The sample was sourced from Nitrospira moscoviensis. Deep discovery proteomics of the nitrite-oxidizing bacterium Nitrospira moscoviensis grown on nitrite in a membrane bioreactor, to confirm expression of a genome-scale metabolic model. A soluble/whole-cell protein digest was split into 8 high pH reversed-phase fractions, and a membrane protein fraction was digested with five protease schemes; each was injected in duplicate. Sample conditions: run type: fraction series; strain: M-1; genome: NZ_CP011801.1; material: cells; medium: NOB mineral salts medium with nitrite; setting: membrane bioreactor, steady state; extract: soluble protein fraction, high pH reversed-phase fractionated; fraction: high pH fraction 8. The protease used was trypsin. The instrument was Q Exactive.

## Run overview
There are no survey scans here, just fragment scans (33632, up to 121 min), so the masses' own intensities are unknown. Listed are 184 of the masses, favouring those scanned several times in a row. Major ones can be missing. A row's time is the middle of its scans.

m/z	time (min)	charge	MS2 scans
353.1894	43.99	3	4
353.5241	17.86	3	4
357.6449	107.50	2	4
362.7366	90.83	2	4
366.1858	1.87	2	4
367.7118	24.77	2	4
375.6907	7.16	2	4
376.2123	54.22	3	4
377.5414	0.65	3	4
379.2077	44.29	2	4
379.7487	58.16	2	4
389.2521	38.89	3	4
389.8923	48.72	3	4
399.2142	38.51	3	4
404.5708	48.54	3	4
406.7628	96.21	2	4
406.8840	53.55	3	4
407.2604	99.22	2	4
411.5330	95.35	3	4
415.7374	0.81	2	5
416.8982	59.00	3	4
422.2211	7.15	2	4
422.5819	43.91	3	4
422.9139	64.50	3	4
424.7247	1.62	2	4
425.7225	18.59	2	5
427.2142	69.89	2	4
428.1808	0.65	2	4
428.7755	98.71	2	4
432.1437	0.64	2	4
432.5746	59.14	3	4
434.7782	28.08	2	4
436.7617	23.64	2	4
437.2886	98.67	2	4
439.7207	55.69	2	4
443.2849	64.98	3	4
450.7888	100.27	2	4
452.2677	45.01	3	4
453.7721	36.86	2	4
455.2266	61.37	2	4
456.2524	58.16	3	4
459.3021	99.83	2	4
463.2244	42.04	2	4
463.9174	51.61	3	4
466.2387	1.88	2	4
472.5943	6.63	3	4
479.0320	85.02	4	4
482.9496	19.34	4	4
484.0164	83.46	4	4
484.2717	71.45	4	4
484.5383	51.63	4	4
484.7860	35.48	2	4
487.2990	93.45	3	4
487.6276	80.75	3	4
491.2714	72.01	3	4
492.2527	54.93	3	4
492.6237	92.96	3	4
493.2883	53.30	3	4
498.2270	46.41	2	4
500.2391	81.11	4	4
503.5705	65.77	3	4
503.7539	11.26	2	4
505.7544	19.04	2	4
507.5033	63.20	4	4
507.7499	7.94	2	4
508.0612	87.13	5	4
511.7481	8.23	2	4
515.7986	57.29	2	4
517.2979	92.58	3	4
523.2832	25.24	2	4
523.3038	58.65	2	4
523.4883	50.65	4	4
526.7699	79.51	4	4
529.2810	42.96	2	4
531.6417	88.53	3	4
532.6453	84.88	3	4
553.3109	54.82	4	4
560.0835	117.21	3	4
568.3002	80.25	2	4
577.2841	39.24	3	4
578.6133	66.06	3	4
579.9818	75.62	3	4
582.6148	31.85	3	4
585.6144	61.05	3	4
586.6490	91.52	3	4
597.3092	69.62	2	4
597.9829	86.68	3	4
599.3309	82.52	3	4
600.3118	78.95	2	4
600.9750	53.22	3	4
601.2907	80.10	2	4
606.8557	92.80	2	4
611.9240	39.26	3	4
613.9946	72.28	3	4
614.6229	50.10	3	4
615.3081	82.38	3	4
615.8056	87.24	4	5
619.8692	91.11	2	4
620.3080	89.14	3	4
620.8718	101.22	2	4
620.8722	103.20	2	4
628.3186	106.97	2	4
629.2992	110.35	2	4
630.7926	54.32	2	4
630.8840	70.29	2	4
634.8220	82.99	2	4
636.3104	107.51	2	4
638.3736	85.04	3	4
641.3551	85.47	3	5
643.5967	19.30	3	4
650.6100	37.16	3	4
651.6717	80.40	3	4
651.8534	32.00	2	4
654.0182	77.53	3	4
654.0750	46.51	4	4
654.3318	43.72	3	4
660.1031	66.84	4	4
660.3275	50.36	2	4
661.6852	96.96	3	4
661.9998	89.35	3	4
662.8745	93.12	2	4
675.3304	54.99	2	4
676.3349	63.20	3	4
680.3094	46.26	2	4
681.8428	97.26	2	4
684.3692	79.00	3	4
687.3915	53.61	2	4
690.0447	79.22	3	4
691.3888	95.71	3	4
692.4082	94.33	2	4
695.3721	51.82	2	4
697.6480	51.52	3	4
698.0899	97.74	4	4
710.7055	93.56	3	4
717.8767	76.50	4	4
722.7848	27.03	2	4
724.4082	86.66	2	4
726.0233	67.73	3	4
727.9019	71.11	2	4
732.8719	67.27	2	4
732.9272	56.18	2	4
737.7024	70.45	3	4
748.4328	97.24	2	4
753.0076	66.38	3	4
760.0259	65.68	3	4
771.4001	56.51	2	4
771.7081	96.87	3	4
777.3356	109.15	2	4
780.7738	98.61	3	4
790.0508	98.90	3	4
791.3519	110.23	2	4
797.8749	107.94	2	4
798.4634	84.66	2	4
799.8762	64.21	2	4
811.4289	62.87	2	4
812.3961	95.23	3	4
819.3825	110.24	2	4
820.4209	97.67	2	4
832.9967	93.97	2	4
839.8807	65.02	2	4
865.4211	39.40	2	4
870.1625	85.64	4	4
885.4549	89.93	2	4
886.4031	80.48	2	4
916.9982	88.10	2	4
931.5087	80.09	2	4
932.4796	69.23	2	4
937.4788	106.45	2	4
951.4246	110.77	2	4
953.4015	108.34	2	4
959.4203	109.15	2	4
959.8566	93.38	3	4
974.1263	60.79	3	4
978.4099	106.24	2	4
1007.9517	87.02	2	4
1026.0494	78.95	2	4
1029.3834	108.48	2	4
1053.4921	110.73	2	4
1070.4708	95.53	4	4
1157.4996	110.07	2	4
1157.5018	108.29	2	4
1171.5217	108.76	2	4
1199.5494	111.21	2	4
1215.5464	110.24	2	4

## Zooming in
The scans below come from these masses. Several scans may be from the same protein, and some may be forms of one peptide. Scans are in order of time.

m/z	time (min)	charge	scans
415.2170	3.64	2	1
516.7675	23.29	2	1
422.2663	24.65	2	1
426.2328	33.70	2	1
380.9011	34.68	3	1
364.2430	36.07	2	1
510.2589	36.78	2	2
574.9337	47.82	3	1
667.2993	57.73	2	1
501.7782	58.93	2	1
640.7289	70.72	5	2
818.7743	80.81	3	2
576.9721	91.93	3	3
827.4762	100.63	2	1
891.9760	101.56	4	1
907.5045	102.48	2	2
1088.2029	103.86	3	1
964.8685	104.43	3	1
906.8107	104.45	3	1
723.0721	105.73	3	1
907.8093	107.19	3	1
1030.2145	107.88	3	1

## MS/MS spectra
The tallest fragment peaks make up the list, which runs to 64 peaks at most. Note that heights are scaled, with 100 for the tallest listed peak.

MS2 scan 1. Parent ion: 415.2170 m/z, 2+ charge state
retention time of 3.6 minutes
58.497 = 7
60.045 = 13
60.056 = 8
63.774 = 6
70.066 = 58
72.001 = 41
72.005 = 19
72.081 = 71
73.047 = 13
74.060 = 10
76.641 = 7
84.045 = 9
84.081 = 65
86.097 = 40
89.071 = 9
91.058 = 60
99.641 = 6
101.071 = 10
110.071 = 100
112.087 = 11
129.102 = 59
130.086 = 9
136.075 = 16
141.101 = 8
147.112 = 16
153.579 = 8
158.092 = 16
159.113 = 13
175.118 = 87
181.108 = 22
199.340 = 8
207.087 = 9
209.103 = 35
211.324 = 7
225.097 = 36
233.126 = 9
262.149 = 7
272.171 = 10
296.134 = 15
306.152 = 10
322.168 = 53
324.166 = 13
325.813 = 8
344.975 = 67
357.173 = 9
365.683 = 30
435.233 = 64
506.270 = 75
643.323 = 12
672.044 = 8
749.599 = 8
Fragment ions: y1 +R at 175.118, y3 +PY at 435.233, y4 +A at 506.270, y5 +H at 643.323, y5^2 at 322.168, y6^2 +S at 365.683, b3 +VSH at 324.166, y1-NH3 at 158.092, y6-NH3^2 at 357.173, b3-H2O at 306.152, a2 at 159.113, int. HA-CO at 181.108, int. SH-H2O at 207.087, int. HA at 209.103, int. SH at 225.097, int. SHA at 296.134, imm(S) at 60.045, imm(P) at 70.066, imm(V) at 72.081, imm(H) at 110.071, imm(R-NH3) at 112.087, imm(Y) at 136.075
Top candidate: VSHAPYR (almost certain)
Source protein: Alternative thymidylate synthase-like protein (NITMOv2_4862, A0A0K2GJU8)

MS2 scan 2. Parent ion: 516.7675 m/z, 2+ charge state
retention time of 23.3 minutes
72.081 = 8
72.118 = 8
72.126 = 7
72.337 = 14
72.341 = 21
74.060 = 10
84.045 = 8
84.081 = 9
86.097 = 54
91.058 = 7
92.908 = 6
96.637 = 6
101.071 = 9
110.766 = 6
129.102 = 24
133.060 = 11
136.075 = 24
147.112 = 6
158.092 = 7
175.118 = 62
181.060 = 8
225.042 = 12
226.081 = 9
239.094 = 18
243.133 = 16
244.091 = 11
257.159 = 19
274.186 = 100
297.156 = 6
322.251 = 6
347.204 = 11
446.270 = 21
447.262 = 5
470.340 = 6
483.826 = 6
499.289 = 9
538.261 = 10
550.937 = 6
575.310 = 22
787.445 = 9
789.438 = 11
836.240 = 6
Fragment ions: y1 +R at 175.118, y3 +AT at 347.204, y4 +V at 446.270, y5 +E at 575.310, y7 +TI at 789.438, b2 +QD at 244.091, y1-NH3 at 158.092, b2-H2O at 226.081, a1 at 101.071, imm(V) at 72.081, imm(T) at 74.060, imm(E-H2O) at 84.045, imm(L/I) at 86.097
Top candidate: QDTIEVATR (almost certain)
Source protein: Alternative thymidylate synthase-like protein (NITMOv2_4862, A0A0K2GJU8)

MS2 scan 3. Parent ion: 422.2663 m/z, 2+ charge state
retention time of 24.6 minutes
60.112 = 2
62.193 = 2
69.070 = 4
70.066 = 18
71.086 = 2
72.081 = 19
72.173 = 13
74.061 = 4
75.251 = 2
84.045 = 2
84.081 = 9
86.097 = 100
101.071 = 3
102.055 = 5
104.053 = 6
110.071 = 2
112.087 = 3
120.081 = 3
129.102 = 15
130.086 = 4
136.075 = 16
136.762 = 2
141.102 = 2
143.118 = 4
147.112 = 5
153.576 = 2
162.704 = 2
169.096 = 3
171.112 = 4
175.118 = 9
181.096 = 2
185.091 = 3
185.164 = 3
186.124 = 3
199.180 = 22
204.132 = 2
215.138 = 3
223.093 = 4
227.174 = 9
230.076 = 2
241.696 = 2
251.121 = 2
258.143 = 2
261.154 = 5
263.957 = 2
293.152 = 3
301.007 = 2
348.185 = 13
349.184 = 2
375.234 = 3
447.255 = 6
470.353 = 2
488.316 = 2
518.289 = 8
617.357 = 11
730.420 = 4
Fragment ions: y1 +K at 147.112, y2 +G at 204.132, y3 +G at 261.154, y4 +S at 348.185, y5 +V at 447.255, y6 +A at 518.289, y7 +V at 617.357, b2 +IL at 227.174, y1-H2O at 129.102, y1-NH3 at 130.086, y2-H2O at 186.124, a2 at 199.180, int. VA-CO at 143.118, int. VA at 171.112, int. AVS at 258.143, imm(V) at 72.081, imm(K-NH3) at 84.081, imm(L/I) at 86.097
Top candidate: ILVAVSGGK (almost certain)
Source protein: Putative PP-loop ATPase, YdaO type (NITMOv2_3760, A0A0K2GGT5)

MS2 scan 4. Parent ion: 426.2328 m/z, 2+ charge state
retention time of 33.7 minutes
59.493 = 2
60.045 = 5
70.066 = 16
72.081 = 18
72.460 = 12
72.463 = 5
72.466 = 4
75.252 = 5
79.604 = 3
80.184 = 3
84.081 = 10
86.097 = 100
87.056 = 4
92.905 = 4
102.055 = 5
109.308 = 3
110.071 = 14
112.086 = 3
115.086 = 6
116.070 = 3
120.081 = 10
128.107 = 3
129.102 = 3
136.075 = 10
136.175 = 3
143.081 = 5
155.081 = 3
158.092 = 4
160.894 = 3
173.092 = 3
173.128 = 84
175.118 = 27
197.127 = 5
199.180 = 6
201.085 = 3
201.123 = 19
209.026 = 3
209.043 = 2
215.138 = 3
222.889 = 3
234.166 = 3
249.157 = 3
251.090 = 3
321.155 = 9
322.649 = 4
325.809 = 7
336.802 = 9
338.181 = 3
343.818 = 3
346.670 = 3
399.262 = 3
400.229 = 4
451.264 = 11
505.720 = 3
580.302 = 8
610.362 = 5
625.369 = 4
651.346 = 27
Fragment ions: y1 +R at 175.118, y2 +Y at 338.181, y3 +I at 451.264, y4 +E at 580.302, y5 +A at 651.346, b2 +SL at 201.123, y1-NH3 at 158.092, y2-NH3 at 321.155, a1 at 60.045, a2 at 173.128, int. AE-CO at 173.092, int. AE at 201.085, imm(L/I) at 86.097, imm(E) at 102.055, imm(R-NH3) at 112.086, imm(Y) at 136.075
Top candidate: SLAEIYR (highly likely)
Source protein: Alternative thymidylate synthase-like protein (NITMOv2_4862, A0A0K2GJU8)

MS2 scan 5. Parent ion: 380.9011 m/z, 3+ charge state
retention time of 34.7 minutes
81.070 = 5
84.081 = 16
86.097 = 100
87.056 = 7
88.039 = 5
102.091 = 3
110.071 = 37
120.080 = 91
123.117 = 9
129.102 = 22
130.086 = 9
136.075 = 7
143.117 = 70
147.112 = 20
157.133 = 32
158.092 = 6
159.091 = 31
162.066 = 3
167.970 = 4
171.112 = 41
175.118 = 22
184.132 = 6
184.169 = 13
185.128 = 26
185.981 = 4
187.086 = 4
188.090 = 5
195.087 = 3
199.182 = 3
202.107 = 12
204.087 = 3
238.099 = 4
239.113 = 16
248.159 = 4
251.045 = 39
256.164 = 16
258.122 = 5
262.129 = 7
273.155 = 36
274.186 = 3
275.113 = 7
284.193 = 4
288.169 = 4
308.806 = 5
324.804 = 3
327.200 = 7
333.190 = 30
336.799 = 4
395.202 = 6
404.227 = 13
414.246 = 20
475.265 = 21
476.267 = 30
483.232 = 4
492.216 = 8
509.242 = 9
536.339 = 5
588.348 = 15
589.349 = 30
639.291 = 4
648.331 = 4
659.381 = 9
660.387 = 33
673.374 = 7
Fragment ions: y1 +R at 175.118, y4 +PAA at 414.246, y6 +MK at 673.374, b2 +AL at 185.128, y1-NH3 at 158.092, a2 at 157.133, imm(K-NH3) at 84.081, imm(L/I) at 86.097
Top candidate: ALLAVMKPAAR (highly likely)
Source protein: RNA polymerase sigma factor (rpoD, A0A0K2G796)

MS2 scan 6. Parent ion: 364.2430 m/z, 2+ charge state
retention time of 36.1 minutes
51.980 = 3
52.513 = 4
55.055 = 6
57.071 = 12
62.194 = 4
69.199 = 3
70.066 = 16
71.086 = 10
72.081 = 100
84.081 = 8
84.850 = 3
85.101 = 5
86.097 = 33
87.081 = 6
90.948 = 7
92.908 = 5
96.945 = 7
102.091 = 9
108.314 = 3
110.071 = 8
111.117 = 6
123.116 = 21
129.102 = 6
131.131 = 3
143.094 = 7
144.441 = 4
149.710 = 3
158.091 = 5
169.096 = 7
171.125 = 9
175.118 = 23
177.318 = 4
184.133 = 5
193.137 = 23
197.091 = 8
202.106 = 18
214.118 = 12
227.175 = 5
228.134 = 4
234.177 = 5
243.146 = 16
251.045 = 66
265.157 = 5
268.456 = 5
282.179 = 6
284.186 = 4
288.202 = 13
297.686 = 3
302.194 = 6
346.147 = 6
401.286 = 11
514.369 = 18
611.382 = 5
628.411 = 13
Fragment ions: -
Top candidate: no peptide assigned

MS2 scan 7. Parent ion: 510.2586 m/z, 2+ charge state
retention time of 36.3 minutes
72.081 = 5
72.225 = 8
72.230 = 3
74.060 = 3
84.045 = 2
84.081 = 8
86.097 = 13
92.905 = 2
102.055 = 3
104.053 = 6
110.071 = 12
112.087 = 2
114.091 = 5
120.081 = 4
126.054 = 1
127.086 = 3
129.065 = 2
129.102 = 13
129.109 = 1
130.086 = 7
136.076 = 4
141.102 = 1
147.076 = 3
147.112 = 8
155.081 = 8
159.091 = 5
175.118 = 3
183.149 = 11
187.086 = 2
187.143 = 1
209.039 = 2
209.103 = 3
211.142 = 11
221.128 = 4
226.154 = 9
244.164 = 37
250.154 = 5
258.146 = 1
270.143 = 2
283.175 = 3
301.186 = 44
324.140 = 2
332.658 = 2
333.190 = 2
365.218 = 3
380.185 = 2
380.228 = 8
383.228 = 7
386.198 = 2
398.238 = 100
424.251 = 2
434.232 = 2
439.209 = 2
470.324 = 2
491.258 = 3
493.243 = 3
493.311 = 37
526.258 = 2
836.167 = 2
Fragment ions: y1 +K at 147.112, y2 +W at 333.190, y6^2 at 386.198, y1-H2O at 129.102, y1-NH3 at 130.086, b4-H2O at 439.209, a1 at 74.060, a2 at 221.128, imm(V) at 72.081, imm(K-NH3) at 84.081, imm(M) at 104.053, imm(H) at 110.071, imm(F) at 120.081, imm(W) at 159.091
Top candidate: TFHAVMWK (less likely)
Source protein: Polyamine aminopropyltransferase (speE, A0A0K2GJR7), if the peptide is right

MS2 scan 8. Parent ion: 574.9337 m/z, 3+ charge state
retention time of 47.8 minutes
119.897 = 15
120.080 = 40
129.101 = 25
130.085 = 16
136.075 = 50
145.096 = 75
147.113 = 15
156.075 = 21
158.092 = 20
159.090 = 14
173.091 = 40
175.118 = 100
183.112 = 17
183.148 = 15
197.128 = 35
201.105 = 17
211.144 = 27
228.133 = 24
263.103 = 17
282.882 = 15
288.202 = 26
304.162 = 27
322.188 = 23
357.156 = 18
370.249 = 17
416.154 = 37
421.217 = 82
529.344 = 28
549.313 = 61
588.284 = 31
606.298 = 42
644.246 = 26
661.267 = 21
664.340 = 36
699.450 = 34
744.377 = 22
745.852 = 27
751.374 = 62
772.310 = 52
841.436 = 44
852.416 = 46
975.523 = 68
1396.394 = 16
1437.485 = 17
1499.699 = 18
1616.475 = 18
Fragment ions: y1 +R at 175.118, y2 +F at 322.188, y4 +QV at 549.313, y5 +D at 664.340, y6 +S at 751.374, y7 +T at 852.416, b3 +YDH at 416.154, b5 +PM at 644.246, b6 +Q at 772.310, y1-NH3 at 158.092, int. PMQ at 357.156, imm(F) at 120.080, imm(Y) at 136.075
Top candidate: YDHPMQVTSDQVFR (almost certain)
Source protein: Lipoprotein (NITMOv2_3025, A0A0K2GEQ2)

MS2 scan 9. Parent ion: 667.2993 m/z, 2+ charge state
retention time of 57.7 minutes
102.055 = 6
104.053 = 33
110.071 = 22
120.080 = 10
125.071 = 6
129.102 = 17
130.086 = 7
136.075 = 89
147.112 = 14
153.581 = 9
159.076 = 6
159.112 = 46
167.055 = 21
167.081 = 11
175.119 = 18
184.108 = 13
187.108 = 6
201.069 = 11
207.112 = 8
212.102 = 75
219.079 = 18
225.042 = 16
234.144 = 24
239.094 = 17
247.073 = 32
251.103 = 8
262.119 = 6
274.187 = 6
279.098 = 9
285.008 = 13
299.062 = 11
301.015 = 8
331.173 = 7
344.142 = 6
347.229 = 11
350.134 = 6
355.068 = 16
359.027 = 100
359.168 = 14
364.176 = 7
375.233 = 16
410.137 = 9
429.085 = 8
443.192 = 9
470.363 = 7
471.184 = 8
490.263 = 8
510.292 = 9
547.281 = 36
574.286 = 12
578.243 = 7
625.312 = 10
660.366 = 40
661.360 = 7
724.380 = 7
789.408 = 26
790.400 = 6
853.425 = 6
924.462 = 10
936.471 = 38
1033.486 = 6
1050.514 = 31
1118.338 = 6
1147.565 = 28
Fragment ions: y1 +K at 147.112, y2 +S at 234.144, y3 +I at 347.229, y4 +Y at 510.292, y5 +D at 625.312, y6 +V at 724.380, y7 +E at 853.425, y8 +A at 924.462, b2 +MD at 247.073, b3 +Y at 410.137, y1-H2O at 129.102, y1-NH3 at 130.086, a2 at 219.079, int. EVD at 344.142, int. DYA at 350.134, imm(E) at 102.055, imm(M) at 104.053, imm(Y) at 136.075
Top candidate: MDYAEVDYISK (almost certain)
Source protein: Alternative thymidylate synthase-like protein (NITMOv2_4862, A0A0K2GJU8)
Likely co-fragmented peptide: SVPNFEIGDTVR/2 at m/z 667.34, with y1 at 175.119, b2 at 187.108, y2 at 274.187, y3 at 375.233, y4 at 490.263, y5 at 547.281, y6 at 660.366, y7 at 789.408, y8 at 936.471, y9 at 1050.514, y10 at 1147.565

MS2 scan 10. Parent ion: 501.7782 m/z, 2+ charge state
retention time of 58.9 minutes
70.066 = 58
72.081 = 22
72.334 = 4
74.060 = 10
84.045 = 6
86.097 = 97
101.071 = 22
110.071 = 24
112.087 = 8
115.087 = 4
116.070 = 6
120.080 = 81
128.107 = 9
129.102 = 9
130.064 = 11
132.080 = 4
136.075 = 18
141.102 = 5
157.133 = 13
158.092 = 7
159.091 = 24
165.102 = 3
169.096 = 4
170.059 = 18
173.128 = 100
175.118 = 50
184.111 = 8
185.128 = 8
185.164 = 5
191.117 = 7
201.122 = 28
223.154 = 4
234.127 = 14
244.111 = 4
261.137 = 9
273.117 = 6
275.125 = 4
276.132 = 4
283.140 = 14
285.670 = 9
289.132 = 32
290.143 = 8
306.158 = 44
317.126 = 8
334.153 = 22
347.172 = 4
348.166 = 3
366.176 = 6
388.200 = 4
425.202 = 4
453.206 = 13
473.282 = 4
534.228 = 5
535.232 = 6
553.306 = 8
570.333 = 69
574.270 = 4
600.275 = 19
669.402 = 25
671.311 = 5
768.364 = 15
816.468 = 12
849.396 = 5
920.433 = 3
Fragment ions: y1 +R at 175.118, y4 +GQI at 473.282, y5 +P at 570.333, y5^2 at 285.670, y6 +V at 669.402, y7 +F at 816.468, b2 +WF at 334.153, y1-NH3 at 158.092, y5-NH3 at 553.306, a2 at 306.158, int. PGQ at 283.140, imm(P) at 70.066, imm(V) at 72.081, imm(Q-NH3) at 84.045, imm(L/I) at 86.097, imm(Q) at 101.071, imm(R-NH3) at 112.087, imm(F) at 120.080, imm(W) at 159.091
Top candidate: WFVPGQIR (almost certain)
Source protein: Alternative thymidylate synthase-like protein (NITMOv2_4862, A0A0K2GJU8)
Likely co-fragmented peptide: TVIAFQAHHIDPAFYDR/4 at m/z 501.00, with b2 at 201.122, y2 at 290.143, y3 at 453.206, y4 at 600.275, y5 at 671.311, y6 at 768.364

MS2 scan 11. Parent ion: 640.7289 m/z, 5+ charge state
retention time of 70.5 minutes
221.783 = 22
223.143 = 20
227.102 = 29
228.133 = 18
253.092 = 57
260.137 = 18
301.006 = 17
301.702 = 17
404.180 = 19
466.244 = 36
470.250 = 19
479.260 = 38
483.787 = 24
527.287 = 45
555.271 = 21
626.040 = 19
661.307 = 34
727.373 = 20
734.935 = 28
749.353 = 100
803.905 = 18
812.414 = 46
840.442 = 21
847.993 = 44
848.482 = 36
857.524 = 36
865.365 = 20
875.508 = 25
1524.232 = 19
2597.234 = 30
Fragment ions: y3 +YQR at 466.244, y6 +PAD at 749.353, y9^2 +TMK at 555.271, y11^2 +PD at 661.307, b4 at 479.260
Top candidate: LLHDPLTTFLSEREPKPDTMKPADYQR isolated at M+1 (about even)
Source protein: Alternative thymidylate synthase-like protein (NITMOv2_4862, A0A0K2GJU8), if the peptide is right

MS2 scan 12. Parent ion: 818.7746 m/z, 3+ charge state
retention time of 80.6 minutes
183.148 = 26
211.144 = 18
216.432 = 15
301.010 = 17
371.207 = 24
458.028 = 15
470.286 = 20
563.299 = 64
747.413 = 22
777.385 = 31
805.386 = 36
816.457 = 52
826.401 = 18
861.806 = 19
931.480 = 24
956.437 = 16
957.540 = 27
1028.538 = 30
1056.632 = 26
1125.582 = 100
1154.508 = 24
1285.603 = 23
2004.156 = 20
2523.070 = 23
Fragment ions: y8 at 816.457, y9 +D at 931.480, y10 +P at 1028.538, y11 +P at 1125.582, y11^2 at 563.299, y12 +C[Carbamidomethyl] at 1285.603, b2 +LP at 211.144, b7 at 747.413, b9 +PI at 957.540, b10 +V at 1056.632, a2 at 183.148
Top candidate: LPQHGLTPIVIC[Carbamidomethyl]PPDGALSAELR (highly likely)
Source protein: Putative Glycosyl transferase group 1 (NITMOv2_3514, A0A0K2GG46)

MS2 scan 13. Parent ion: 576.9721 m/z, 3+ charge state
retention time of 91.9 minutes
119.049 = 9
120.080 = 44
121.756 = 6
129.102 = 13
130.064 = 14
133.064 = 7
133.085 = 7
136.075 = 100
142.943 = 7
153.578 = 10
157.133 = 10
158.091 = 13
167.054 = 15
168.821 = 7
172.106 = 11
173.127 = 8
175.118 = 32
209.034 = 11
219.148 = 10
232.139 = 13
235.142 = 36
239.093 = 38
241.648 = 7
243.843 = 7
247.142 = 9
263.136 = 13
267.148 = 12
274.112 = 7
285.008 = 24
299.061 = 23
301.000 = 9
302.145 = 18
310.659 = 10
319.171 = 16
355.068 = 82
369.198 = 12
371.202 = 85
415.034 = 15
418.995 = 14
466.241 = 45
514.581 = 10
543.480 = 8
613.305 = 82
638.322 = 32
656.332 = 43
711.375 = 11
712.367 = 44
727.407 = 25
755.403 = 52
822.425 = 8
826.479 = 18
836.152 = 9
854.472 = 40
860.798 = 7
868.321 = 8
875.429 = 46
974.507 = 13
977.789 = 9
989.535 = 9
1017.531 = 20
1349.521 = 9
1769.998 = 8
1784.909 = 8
Fragment ions: y1 +R at 175.118, y2 +G at 232.139, y3 +S at 319.171, y4 +F at 466.241, y5 +F at 613.305, y6 +V at 712.367, y7 +Y at 875.429, y8 +V at 974.507, b3 +RVD at 371.202, b6 +PST at 656.332, b7 +V at 755.403, b8 +V at 854.472, b9 +Y at 1017.531, y1-NH3 at 158.091, y3-NH3 at 302.145, b2-NH3^2 at 120.080, b6-H2O at 638.322, b7-H2O^2 at 369.198, a7 at 727.407, a8 at 826.479, a9 at 989.535, int. VF-CO at 219.148, int. VY-CO at 235.142, int. VF at 247.142, int. VY at 263.136, imm(Y) at 136.075
Top candidate: RVDPSTVVYVFFSGR (almost certain)
Source protein: Uncharacterized protein (NITMOv2_0744, A0A0K2G8B8)

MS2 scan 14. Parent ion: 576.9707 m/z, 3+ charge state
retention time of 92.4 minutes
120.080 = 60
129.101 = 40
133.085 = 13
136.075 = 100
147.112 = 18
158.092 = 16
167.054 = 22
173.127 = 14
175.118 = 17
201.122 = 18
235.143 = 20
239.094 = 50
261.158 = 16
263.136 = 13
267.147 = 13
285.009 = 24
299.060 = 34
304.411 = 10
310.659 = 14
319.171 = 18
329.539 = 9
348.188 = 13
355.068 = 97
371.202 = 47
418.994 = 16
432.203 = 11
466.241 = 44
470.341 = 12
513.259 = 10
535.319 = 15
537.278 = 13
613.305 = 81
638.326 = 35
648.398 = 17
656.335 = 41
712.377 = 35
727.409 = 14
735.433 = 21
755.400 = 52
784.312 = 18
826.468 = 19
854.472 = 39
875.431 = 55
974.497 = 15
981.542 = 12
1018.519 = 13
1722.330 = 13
Same precursor as scan 13 and at about the same time. The peaks in common include that scan's b8, y1, y3, y4, y5, y6, y7 and y8.
Fragment ions: y1 +R at 175.118, y3 +SG at 319.171, y4 +F at 466.241, y5 +F at 613.305, y6 +V at 712.377, y7 +Y at 875.431, y8 +V at 974.497, b3 +RVD at 371.202, b6 +PST at 656.335, b7 +V at 755.400, b8 +V at 854.472, y1-NH3 at 158.092, b2-NH3^2 at 120.080, b5-H2O at 537.278, b6-H2O at 638.326, a7 at 727.409, int. TV-CO at 173.127, int. TV at 201.122, int. VY-CO at 235.143, int. VY at 263.136, imm(Y) at 136.075
Top candidate: RVDPSTVVYVFFSGR (almost certain)
Source protein: Uncharacterized protein (NITMOv2_0744, A0A0K2G8B8)

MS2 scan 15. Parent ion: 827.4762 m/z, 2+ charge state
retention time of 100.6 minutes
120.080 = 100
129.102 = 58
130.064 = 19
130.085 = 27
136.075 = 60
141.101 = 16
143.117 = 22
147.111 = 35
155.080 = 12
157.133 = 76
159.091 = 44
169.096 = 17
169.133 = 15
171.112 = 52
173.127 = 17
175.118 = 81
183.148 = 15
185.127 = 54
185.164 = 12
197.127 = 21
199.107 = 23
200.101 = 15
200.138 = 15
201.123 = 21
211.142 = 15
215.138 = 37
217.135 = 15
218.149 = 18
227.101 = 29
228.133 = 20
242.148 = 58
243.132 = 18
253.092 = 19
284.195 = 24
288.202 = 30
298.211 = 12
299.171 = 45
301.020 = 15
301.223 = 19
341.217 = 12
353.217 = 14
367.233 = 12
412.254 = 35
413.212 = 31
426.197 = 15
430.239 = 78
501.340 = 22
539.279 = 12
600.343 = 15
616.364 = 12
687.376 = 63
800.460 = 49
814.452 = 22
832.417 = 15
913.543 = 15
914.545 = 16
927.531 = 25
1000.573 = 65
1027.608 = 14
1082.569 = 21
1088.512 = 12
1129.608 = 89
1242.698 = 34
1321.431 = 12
Fragment ions: y1 +R at 175.118, y4 +PGT at 430.239, y6 +GL at 600.343, y7 +S at 687.376, y8 +L at 800.460, y9 +L at 913.543, y10 +S at 1000.573, y11 +E at 1129.608, y12 +I at 1242.698, b2 +IG at 171.112, b3 +L at 284.195, b4 +Q at 412.254, y4-NH3 at 413.212, a2 at 143.117, int. GLQ at 299.171, y9 13C at 914.545
Top candidate: IGLQIESLLSGLPGTR (almost certain)
Source protein: Copper/silver efflux system, membrane component (cusA, A0A0K2GEE0)

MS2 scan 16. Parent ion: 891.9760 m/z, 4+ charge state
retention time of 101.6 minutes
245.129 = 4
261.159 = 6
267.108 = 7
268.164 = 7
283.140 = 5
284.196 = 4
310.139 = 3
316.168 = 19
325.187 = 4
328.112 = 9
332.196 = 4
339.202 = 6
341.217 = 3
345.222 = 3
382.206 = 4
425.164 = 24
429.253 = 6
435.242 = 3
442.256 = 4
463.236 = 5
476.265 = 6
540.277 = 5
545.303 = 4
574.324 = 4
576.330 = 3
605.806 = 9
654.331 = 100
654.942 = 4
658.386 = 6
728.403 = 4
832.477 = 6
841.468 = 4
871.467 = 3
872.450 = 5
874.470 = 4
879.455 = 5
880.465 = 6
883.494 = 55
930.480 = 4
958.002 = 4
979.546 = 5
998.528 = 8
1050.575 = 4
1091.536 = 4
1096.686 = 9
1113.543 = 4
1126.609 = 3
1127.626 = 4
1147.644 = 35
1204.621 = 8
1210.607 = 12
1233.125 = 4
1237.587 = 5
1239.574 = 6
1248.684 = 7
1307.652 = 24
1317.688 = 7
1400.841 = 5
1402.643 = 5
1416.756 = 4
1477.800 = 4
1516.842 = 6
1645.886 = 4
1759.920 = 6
Fragment ions: y3 +AVR at 345.222, y5 +AE at 545.303, y6 +L at 658.386, y9 +PGA at 883.494, y9^2 at 442.256, y10 +D at 998.528, y11 +D at 1113.543, y12 +P at 1210.607, y12^2 at 605.806, y13 +P at 1307.652, y13^2 at 654.331, b3 +AVI at 284.196, b4 +G at 341.217, b9 at 728.403, b10 +L at 841.468, b34^2 at 1645.886, int. HE at 267.108, int. GLP at 268.164, int. PPD at 310.139, int. GGLP at 325.187, int. PDD at 328.112, int. PGAL at 339.202, int. PPDD at 425.164
Top candidate: AVIGTATGGLPEVIVHEETGLLVPPDDPGALAEAVR isolated at M+1 (highly likely)
Source protein: Putative Glycosyl transferase group 1 (NITMOv2_3514, A0A0K2GG46)

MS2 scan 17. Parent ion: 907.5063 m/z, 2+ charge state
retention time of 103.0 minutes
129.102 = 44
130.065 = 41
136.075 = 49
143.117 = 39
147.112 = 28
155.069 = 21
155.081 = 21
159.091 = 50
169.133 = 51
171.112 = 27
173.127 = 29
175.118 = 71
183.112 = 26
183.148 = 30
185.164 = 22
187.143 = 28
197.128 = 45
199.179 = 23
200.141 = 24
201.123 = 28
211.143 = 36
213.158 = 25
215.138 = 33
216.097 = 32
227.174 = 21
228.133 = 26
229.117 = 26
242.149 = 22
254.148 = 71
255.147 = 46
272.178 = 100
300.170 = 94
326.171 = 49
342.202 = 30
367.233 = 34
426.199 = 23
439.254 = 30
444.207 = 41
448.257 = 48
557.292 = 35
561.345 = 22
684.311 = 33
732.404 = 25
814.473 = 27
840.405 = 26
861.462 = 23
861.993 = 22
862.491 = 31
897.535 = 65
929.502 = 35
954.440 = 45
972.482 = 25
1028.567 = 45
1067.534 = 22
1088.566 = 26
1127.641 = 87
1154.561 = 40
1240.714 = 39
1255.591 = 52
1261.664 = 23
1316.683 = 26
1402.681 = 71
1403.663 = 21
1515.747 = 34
Fragment ions: y1 +K at 147.112, y4 +GLM at 448.257, y5 +I at 561.345, y7 +GN at 732.404, y10 +VQE at 1088.566, y12 +DL at 1316.683, b2 +GL at 171.112, y1-H2O at 129.102, y9-NH3 at 972.482, b3-H2O at 254.148, b4-H2O at 367.233, a2 at 143.117
Top candidate: GLTLLDLVQEGNIGLMK (almost certain)
Source protein: RNA polymerase sigma factor (rpoD, A0A0K2G796)

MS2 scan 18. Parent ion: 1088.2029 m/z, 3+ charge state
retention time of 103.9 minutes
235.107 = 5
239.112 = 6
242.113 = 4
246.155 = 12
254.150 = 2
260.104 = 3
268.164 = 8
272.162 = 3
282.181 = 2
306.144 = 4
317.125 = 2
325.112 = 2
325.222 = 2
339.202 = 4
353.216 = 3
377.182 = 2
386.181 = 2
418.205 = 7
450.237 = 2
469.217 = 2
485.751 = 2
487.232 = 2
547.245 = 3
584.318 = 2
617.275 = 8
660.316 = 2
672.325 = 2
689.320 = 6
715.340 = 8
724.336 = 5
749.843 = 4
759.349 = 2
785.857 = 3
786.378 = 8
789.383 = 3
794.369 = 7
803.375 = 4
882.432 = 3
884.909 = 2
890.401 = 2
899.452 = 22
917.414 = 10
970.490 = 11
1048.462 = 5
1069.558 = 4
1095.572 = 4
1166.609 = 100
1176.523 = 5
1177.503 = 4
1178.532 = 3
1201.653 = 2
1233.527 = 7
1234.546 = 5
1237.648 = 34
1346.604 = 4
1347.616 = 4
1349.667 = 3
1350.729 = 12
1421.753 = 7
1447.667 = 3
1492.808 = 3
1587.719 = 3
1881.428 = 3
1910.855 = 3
Fragment ions: y2 +RA at 246.155, y4 +GD at 418.205, y5 +E at 547.245, y7 +AA at 689.320, y9 +PI at 899.452, y9^2 at 450.237, y10 +A at 970.490, y10^2 at 485.751, y11 +V at 1069.558, y12 +P at 1166.609, y13 +A at 1237.648, y14 +I at 1350.729, y15 +A at 1421.753, y16 +A at 1492.808, b2 +TH at 239.112, b3 +F at 386.181, b4 +T at 487.232, b6 +ID at 715.340, b7 +A at 786.378, b8 +M at 917.414, b9 +M at 1048.462, b10 +Q at 1176.523, b11 +G at 1233.527, b11^2 at 617.275, b12 +L at 1346.604, b13 +T at 1447.667, b13^2 at 724.336, b15^2 +SA at 803.375, b16^2 +Y at 884.909, b18 +AA at 1910.855, y9-NH3 at 882.432, b4-H2O at 469.217, b14-NH3^2 at 759.349, b15-H2O at 1587.719, b15-H2O^2 at 794.369, int. AY at 235.107, int. GLT-H2O at 254.150, int. MQ at 260.104, int. APV at 268.164, int. GLT at 272.162, int. IAP at 282.181, int. AYA at 306.144, int. MQG at 317.125, int. APVA at 339.202, int. AIAP at 353.216, int. AYAA at 377.182, b12 13C at 1347.616
Top candidate: THFTIDAMMQGLTSAYAAIAPVAPIAAEGDRA isolated at M+2 (almost certain)
Source protein: Putative Glycosyl transferase group 1 (NITMOv2_3514, A0A0K2GG46)

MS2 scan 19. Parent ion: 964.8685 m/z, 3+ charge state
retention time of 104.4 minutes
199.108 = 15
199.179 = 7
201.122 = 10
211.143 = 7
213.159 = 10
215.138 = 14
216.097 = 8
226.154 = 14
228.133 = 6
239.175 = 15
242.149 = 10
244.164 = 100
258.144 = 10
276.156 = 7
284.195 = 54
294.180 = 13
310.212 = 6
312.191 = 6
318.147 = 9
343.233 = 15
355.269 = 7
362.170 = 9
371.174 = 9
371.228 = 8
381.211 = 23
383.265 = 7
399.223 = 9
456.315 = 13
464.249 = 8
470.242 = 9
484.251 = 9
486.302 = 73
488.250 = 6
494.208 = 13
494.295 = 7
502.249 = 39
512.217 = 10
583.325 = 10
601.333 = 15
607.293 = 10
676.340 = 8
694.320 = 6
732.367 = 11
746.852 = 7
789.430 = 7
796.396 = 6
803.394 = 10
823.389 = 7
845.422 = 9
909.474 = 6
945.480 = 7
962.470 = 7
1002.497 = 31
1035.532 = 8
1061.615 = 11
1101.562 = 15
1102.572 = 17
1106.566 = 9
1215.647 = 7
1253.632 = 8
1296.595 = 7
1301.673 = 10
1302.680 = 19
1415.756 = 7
Fragment ions: y2 +PK at 244.164, y3 +V at 343.233, y4 +L at 456.315, b3 +GLL at 284.195, b4 +V at 383.265, b6 +SM at 601.333, y2-H2O at 226.154, b6-H2O at 583.325, b21-H2O^2 at 1102.572, a4 at 355.269, int. LVP at 310.212, int. VSM at 318.147
Top candidate: GLLVSMVLGPLHEAAFSQEELTILVPK isolated at M+1 (about even)
Source protein: Lipoprotein (NITMOv2_3025, A0A0K2GEQ2), if the peptide is right

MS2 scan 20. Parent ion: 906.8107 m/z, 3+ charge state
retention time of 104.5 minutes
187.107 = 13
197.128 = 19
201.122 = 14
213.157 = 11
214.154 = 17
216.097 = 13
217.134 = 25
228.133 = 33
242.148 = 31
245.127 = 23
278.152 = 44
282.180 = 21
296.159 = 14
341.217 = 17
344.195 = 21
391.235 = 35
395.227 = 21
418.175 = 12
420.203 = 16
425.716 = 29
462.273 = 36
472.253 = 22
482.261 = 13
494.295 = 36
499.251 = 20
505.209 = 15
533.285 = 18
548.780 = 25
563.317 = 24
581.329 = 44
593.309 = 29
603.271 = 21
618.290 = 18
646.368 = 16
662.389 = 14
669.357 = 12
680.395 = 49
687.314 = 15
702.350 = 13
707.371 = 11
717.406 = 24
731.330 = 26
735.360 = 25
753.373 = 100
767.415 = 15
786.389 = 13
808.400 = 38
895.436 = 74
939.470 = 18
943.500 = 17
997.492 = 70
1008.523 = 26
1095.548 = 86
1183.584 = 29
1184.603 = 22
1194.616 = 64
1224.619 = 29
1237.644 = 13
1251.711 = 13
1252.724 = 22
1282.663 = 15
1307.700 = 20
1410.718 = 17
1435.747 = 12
Fragment ions: y2 +MK at 278.152, y3 +L at 391.235, y4 +A at 462.273, y5 +M at 593.309, y7 +SQ at 808.400, y8 +S at 895.436, y9 +L at 1008.523, y10 +S at 1095.548, y11 +V at 1194.616, y12 +I at 1307.700, y13 +Q at 1435.747, b2 +VS at 187.107, b5 +PPT at 482.261, b6 +V at 581.329, b7 +V at 680.395, b10 +SGD at 939.470, b12 +PF at 1183.584, b13 +V at 1282.663, b14 +Q at 1410.718, b6-H2O at 563.317, b7-H2O at 662.389, int. TV at 201.122, int. IV at 213.157, int. QI-CO at 214.154, int. SQ at 216.097, int. PF-CO at 217.134, int. VQ at 228.133, int. QI at 242.148, int. PF at 245.127, int. PPT at 296.159, int. VQI at 341.217, int. PFV at 344.195, int. PPTV at 395.227, int. SQMA at 418.175, int. PFVQ at 472.253, int. PPTVV at 494.295
Top candidate: VSPPTVVSGDPFVQIVSLSSQMALMK isolated at M+1 (almost certain)
Source protein: Sigma-54 dependent DNA-binding response regulator (NITMOv2_0987, A0A0K2G992)

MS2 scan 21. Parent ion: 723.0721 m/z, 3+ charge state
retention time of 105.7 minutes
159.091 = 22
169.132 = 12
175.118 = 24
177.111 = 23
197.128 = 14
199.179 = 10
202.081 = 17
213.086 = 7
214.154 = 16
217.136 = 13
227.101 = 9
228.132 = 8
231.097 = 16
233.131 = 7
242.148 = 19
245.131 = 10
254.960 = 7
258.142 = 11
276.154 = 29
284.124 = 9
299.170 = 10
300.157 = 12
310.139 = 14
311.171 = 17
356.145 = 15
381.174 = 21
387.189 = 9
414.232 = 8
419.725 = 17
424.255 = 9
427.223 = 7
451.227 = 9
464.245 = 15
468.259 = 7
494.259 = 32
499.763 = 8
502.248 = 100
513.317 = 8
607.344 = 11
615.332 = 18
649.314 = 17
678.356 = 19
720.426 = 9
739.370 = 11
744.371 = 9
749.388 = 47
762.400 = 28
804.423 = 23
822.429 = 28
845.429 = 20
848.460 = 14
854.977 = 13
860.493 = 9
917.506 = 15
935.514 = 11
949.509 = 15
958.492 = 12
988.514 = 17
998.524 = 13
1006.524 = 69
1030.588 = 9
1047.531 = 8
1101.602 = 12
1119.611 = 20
Fragment ions: y1 +R at 175.118, y3 +FE at 451.227, y5 +NL at 678.356, y6 +A at 749.388, y7 +V at 848.460, y8 +T at 949.509, y9 +G at 1006.524, y10 +L at 1119.611, b2 +QL at 242.148, b8 at 822.429, b9 +L at 935.514, y9-H2O at 988.514, y10-H2O at 1101.602, b3-H2O at 311.171, b4-H2O at 424.255, b8-H2O at 804.423, b9-H2O at 917.506, b10-H2O at 1030.588, a2 at 214.154, int. GTV at 258.142, int. PDA at 284.124, int. ANL at 299.170, int. PPD at 310.139, int. PPDA at 381.174, int. PPDAL at 494.259, int. PPDALL at 607.344
Top candidate: QLSIPPDALLLGTVANLFER (almost certain)
Source protein: Putative Glycosyl transferase group 1 (NITMOv2_3514, A0A0K2GG46)

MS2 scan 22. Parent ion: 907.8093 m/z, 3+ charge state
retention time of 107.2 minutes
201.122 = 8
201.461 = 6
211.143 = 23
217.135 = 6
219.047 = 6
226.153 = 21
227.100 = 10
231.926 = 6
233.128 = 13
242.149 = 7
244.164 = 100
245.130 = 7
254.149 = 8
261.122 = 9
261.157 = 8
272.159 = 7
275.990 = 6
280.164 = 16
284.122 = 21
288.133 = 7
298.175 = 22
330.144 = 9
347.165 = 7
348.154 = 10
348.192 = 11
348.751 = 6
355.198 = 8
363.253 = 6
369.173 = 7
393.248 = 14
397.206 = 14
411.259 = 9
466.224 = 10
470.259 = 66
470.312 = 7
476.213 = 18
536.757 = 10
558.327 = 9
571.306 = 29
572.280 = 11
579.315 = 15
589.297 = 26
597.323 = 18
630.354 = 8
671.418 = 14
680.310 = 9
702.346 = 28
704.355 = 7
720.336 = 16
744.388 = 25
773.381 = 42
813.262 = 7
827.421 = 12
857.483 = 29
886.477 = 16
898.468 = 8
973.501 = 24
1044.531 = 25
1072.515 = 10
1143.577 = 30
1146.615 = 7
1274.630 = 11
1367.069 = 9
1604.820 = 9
Fragment ions: y2 +PK at 244.164, y4 +PE at 470.259, y5 +T at 571.306, y6 +M at 702.346, y7 +A at 773.381, y9 +SL at 973.501, y10 +A at 1044.531, y12 +MV at 1274.630, b3 +ADP at 284.122, b4 +I at 397.206, b6 +SL at 597.323, b7 +F at 744.388, b8 +L at 857.483, y2-H2O at 226.153, y3-H2O at 355.198, b5-H2O at 466.224, b6-H2O at 579.315, int. IS at 201.122, int. PI at 211.143, int. LM-CO at 217.135, int. PE at 227.100, int. PY-CO at 233.128, int. QL at 242.149, int. LM at 245.130, int. ASL-H2O at 254.149, int. PY at 261.122, int. LF at 261.157, int. ASL at 272.159, int. PIS-H2O at 280.164, int. PIS at 298.175, int. MTP at 330.144, int. PYS at 348.154, int. SLF at 348.192, int. PISL at 411.259, int. PYSQ at 476.213, int. PISLF at 558.327, int. PYSQL at 589.297, int. PYSQLM at 720.336
Top candidate: ADPISLFLPYSQLMVASLAMTPEPK isolated at M+2 (almost certain)
Source protein: Polyamine aminopropyltransferase (speE, A0A0K2GJR7)

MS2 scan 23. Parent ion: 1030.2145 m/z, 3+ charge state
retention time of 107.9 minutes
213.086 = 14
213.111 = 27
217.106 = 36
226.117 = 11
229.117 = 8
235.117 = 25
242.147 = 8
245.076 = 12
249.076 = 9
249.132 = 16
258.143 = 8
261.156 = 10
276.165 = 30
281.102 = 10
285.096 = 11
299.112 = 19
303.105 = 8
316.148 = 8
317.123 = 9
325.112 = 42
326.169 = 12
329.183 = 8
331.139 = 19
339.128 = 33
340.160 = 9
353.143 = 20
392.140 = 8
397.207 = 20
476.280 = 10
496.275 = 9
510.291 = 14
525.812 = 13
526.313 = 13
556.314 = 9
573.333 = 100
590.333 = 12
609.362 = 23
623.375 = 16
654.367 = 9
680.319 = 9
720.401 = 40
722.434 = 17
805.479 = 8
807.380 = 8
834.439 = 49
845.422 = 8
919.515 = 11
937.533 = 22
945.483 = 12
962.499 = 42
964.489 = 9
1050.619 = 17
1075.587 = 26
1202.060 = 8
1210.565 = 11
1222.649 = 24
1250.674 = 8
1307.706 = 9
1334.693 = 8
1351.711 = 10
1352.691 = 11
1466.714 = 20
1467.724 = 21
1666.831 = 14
Fragment ions: y2 +TR at 276.165, y4 +TV at 476.280, y5 +P at 573.333, y6 +F at 720.401, y7 +N at 834.439, y8 +Q at 962.499, y9 +L at 1075.587, y10 +F at 1222.649, y11 +E at 1351.711, y12 +D at 1466.714, y14 +SL at 1666.831, b5 at 496.275, b6 +L at 609.362, b7 +L at 722.434, b9 +TN at 937.533, b10 +L at 1050.619, b12 +EA at 1250.674, b13 +G at 1307.706, y5-NH3 at 556.314, y8-NH3 at 945.483, b8-H2O at 805.479, b9-H2O at 919.515, int. VE at 229.117, int. LQ at 242.147, int. DE at 245.076, int. GLS at 258.143, int. FL at 261.156, int. SLD at 316.148, int. PVE at 326.169, int. LTN at 329.183, int. PVEA at 397.207, int. PVEAL at 510.291, int. PVEALL at 623.375, y12 13C at 1467.724
Top candidate: VPVEALLTNLEAGLSLDEFLQNFPTVTR isolated at M+2 (almost certain)
Source protein: DUF433 domain-containing protein (NITMOv2_3734, A0A0K2GGN7)

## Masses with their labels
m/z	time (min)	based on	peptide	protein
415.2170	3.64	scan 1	VSHAPYR	Alternative thymidylate synthase-like protein (A0A0K2GJU8)
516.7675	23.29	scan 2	QDTIEVATR	Alternative thymidylate synthase-like protein (A0A0K2GJU8)
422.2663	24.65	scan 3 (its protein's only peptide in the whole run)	ILVAVSGGK	Putative PP-loop ATPase, YdaO type (A0A0K2GGT5) (rests on one peptide)
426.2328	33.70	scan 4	SLAEIYR	Alternative thymidylate synthase-like protein (A0A0K2GJU8)
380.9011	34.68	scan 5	ALLAVMKPAAR	rpoD
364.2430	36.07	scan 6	no label	-
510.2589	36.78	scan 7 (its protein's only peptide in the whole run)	TFHAVMWK (only a guess)	speE, if the peptide is right (rests on one peptide)
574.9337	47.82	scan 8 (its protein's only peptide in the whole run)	YDHPMQVTSDQVFR	Lipoprotein (A0A0K2GEQ2) (rests on one peptide)
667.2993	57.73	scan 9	MDYAEVDYISK	Alternative thymidylate synthase-like protein (A0A0K2GJU8)
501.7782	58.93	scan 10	WFVPGQIR	Alternative thymidylate synthase-like protein (A0A0K2GJU8)
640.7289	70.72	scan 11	LLHDPLTTFLSEREPKPDTMKPADYQR isolated at M+1 (uncertain)	Alternative thymidylate synthase-like protein (A0A0K2GJU8), if the peptide is right
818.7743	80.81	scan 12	LPQHGLTPIVIC[Carbamidomethyl]PPDGALSAELR	Putative Glycosyl transferase group 1 (A0A0K2GG46)
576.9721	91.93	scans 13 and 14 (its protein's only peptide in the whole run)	RVDPSTVVYVFFSGR	Uncharacterized protein (A0A0K2G8B8) (rests on one peptide)
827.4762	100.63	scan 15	IGLQIESLLSGLPGTR	cusA
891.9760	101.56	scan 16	AVIGTATGGLPEVIVHEETGLLVPPDDPGALAEAVR isolated at M+1	Putative Glycosyl transferase group 1 (A0A0K2GG46)
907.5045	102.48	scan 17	GLTLLDLVQEGNIGLMK	rpoD
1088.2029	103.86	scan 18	THFTIDAMMQGLTSAYAAIAPVAPIAAEGDRA isolated at M+2	Putative Glycosyl transferase group 1 (A0A0K2GG46)
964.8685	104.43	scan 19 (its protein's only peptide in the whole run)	GLLVSMVLGPLHEAAFSQEELTILVPK isolated at M+1 (uncertain)	Lipoprotein (A0A0K2GEQ2), if the peptide is right (rests on one peptide)
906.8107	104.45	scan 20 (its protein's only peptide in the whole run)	VSPPTVVSGDPFVQIVSLSSQMALMK isolated at M+1	Sigma-54 dependent DNA-binding response regulator (A0A0K2G992) (rests on one peptide)
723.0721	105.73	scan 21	QLSIPPDALLLGTVANLFER	Putative Glycosyl transferase group 1 (A0A0K2GG46)
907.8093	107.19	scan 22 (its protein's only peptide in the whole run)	ADPISLFLPYSQLMVASLAMTPEPK isolated at M+2	speE (rests on one peptide)
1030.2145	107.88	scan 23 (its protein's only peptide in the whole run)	VPVEALLTNLEAGLSLDEFLQNFPTVTR isolated at M+2	DUF433 domain-containing protein (A0A0K2GGN7) (rests on one peptide)

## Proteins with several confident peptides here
- Scans 1, 2, 4, 9 and 10: 5 peptides of Alternative thymidylate synthase-like protein (NITMOv2_4862, A0A0K2GJU8). These scans cover residues 107-114, 128-134, 306-312, 327-335 and 439-449 of its 495 residues. Scan 11 may belong here too.
- Scans 5 and 17: 2 peptides of RNA polymerase sigma factor (rpoD, A0A0K2G796). These scans cover residues 157-167 and 219-235 of its 431 residues.
- Scans 12, 16, 18 and 21: 4 peptides of Putative Glycosyl transferase group 1 (NITMOv2_3514, A0A0K2GG46). These scans cover residues 33-55, 188-207, 297-332 and 354-385 of its 385 residues.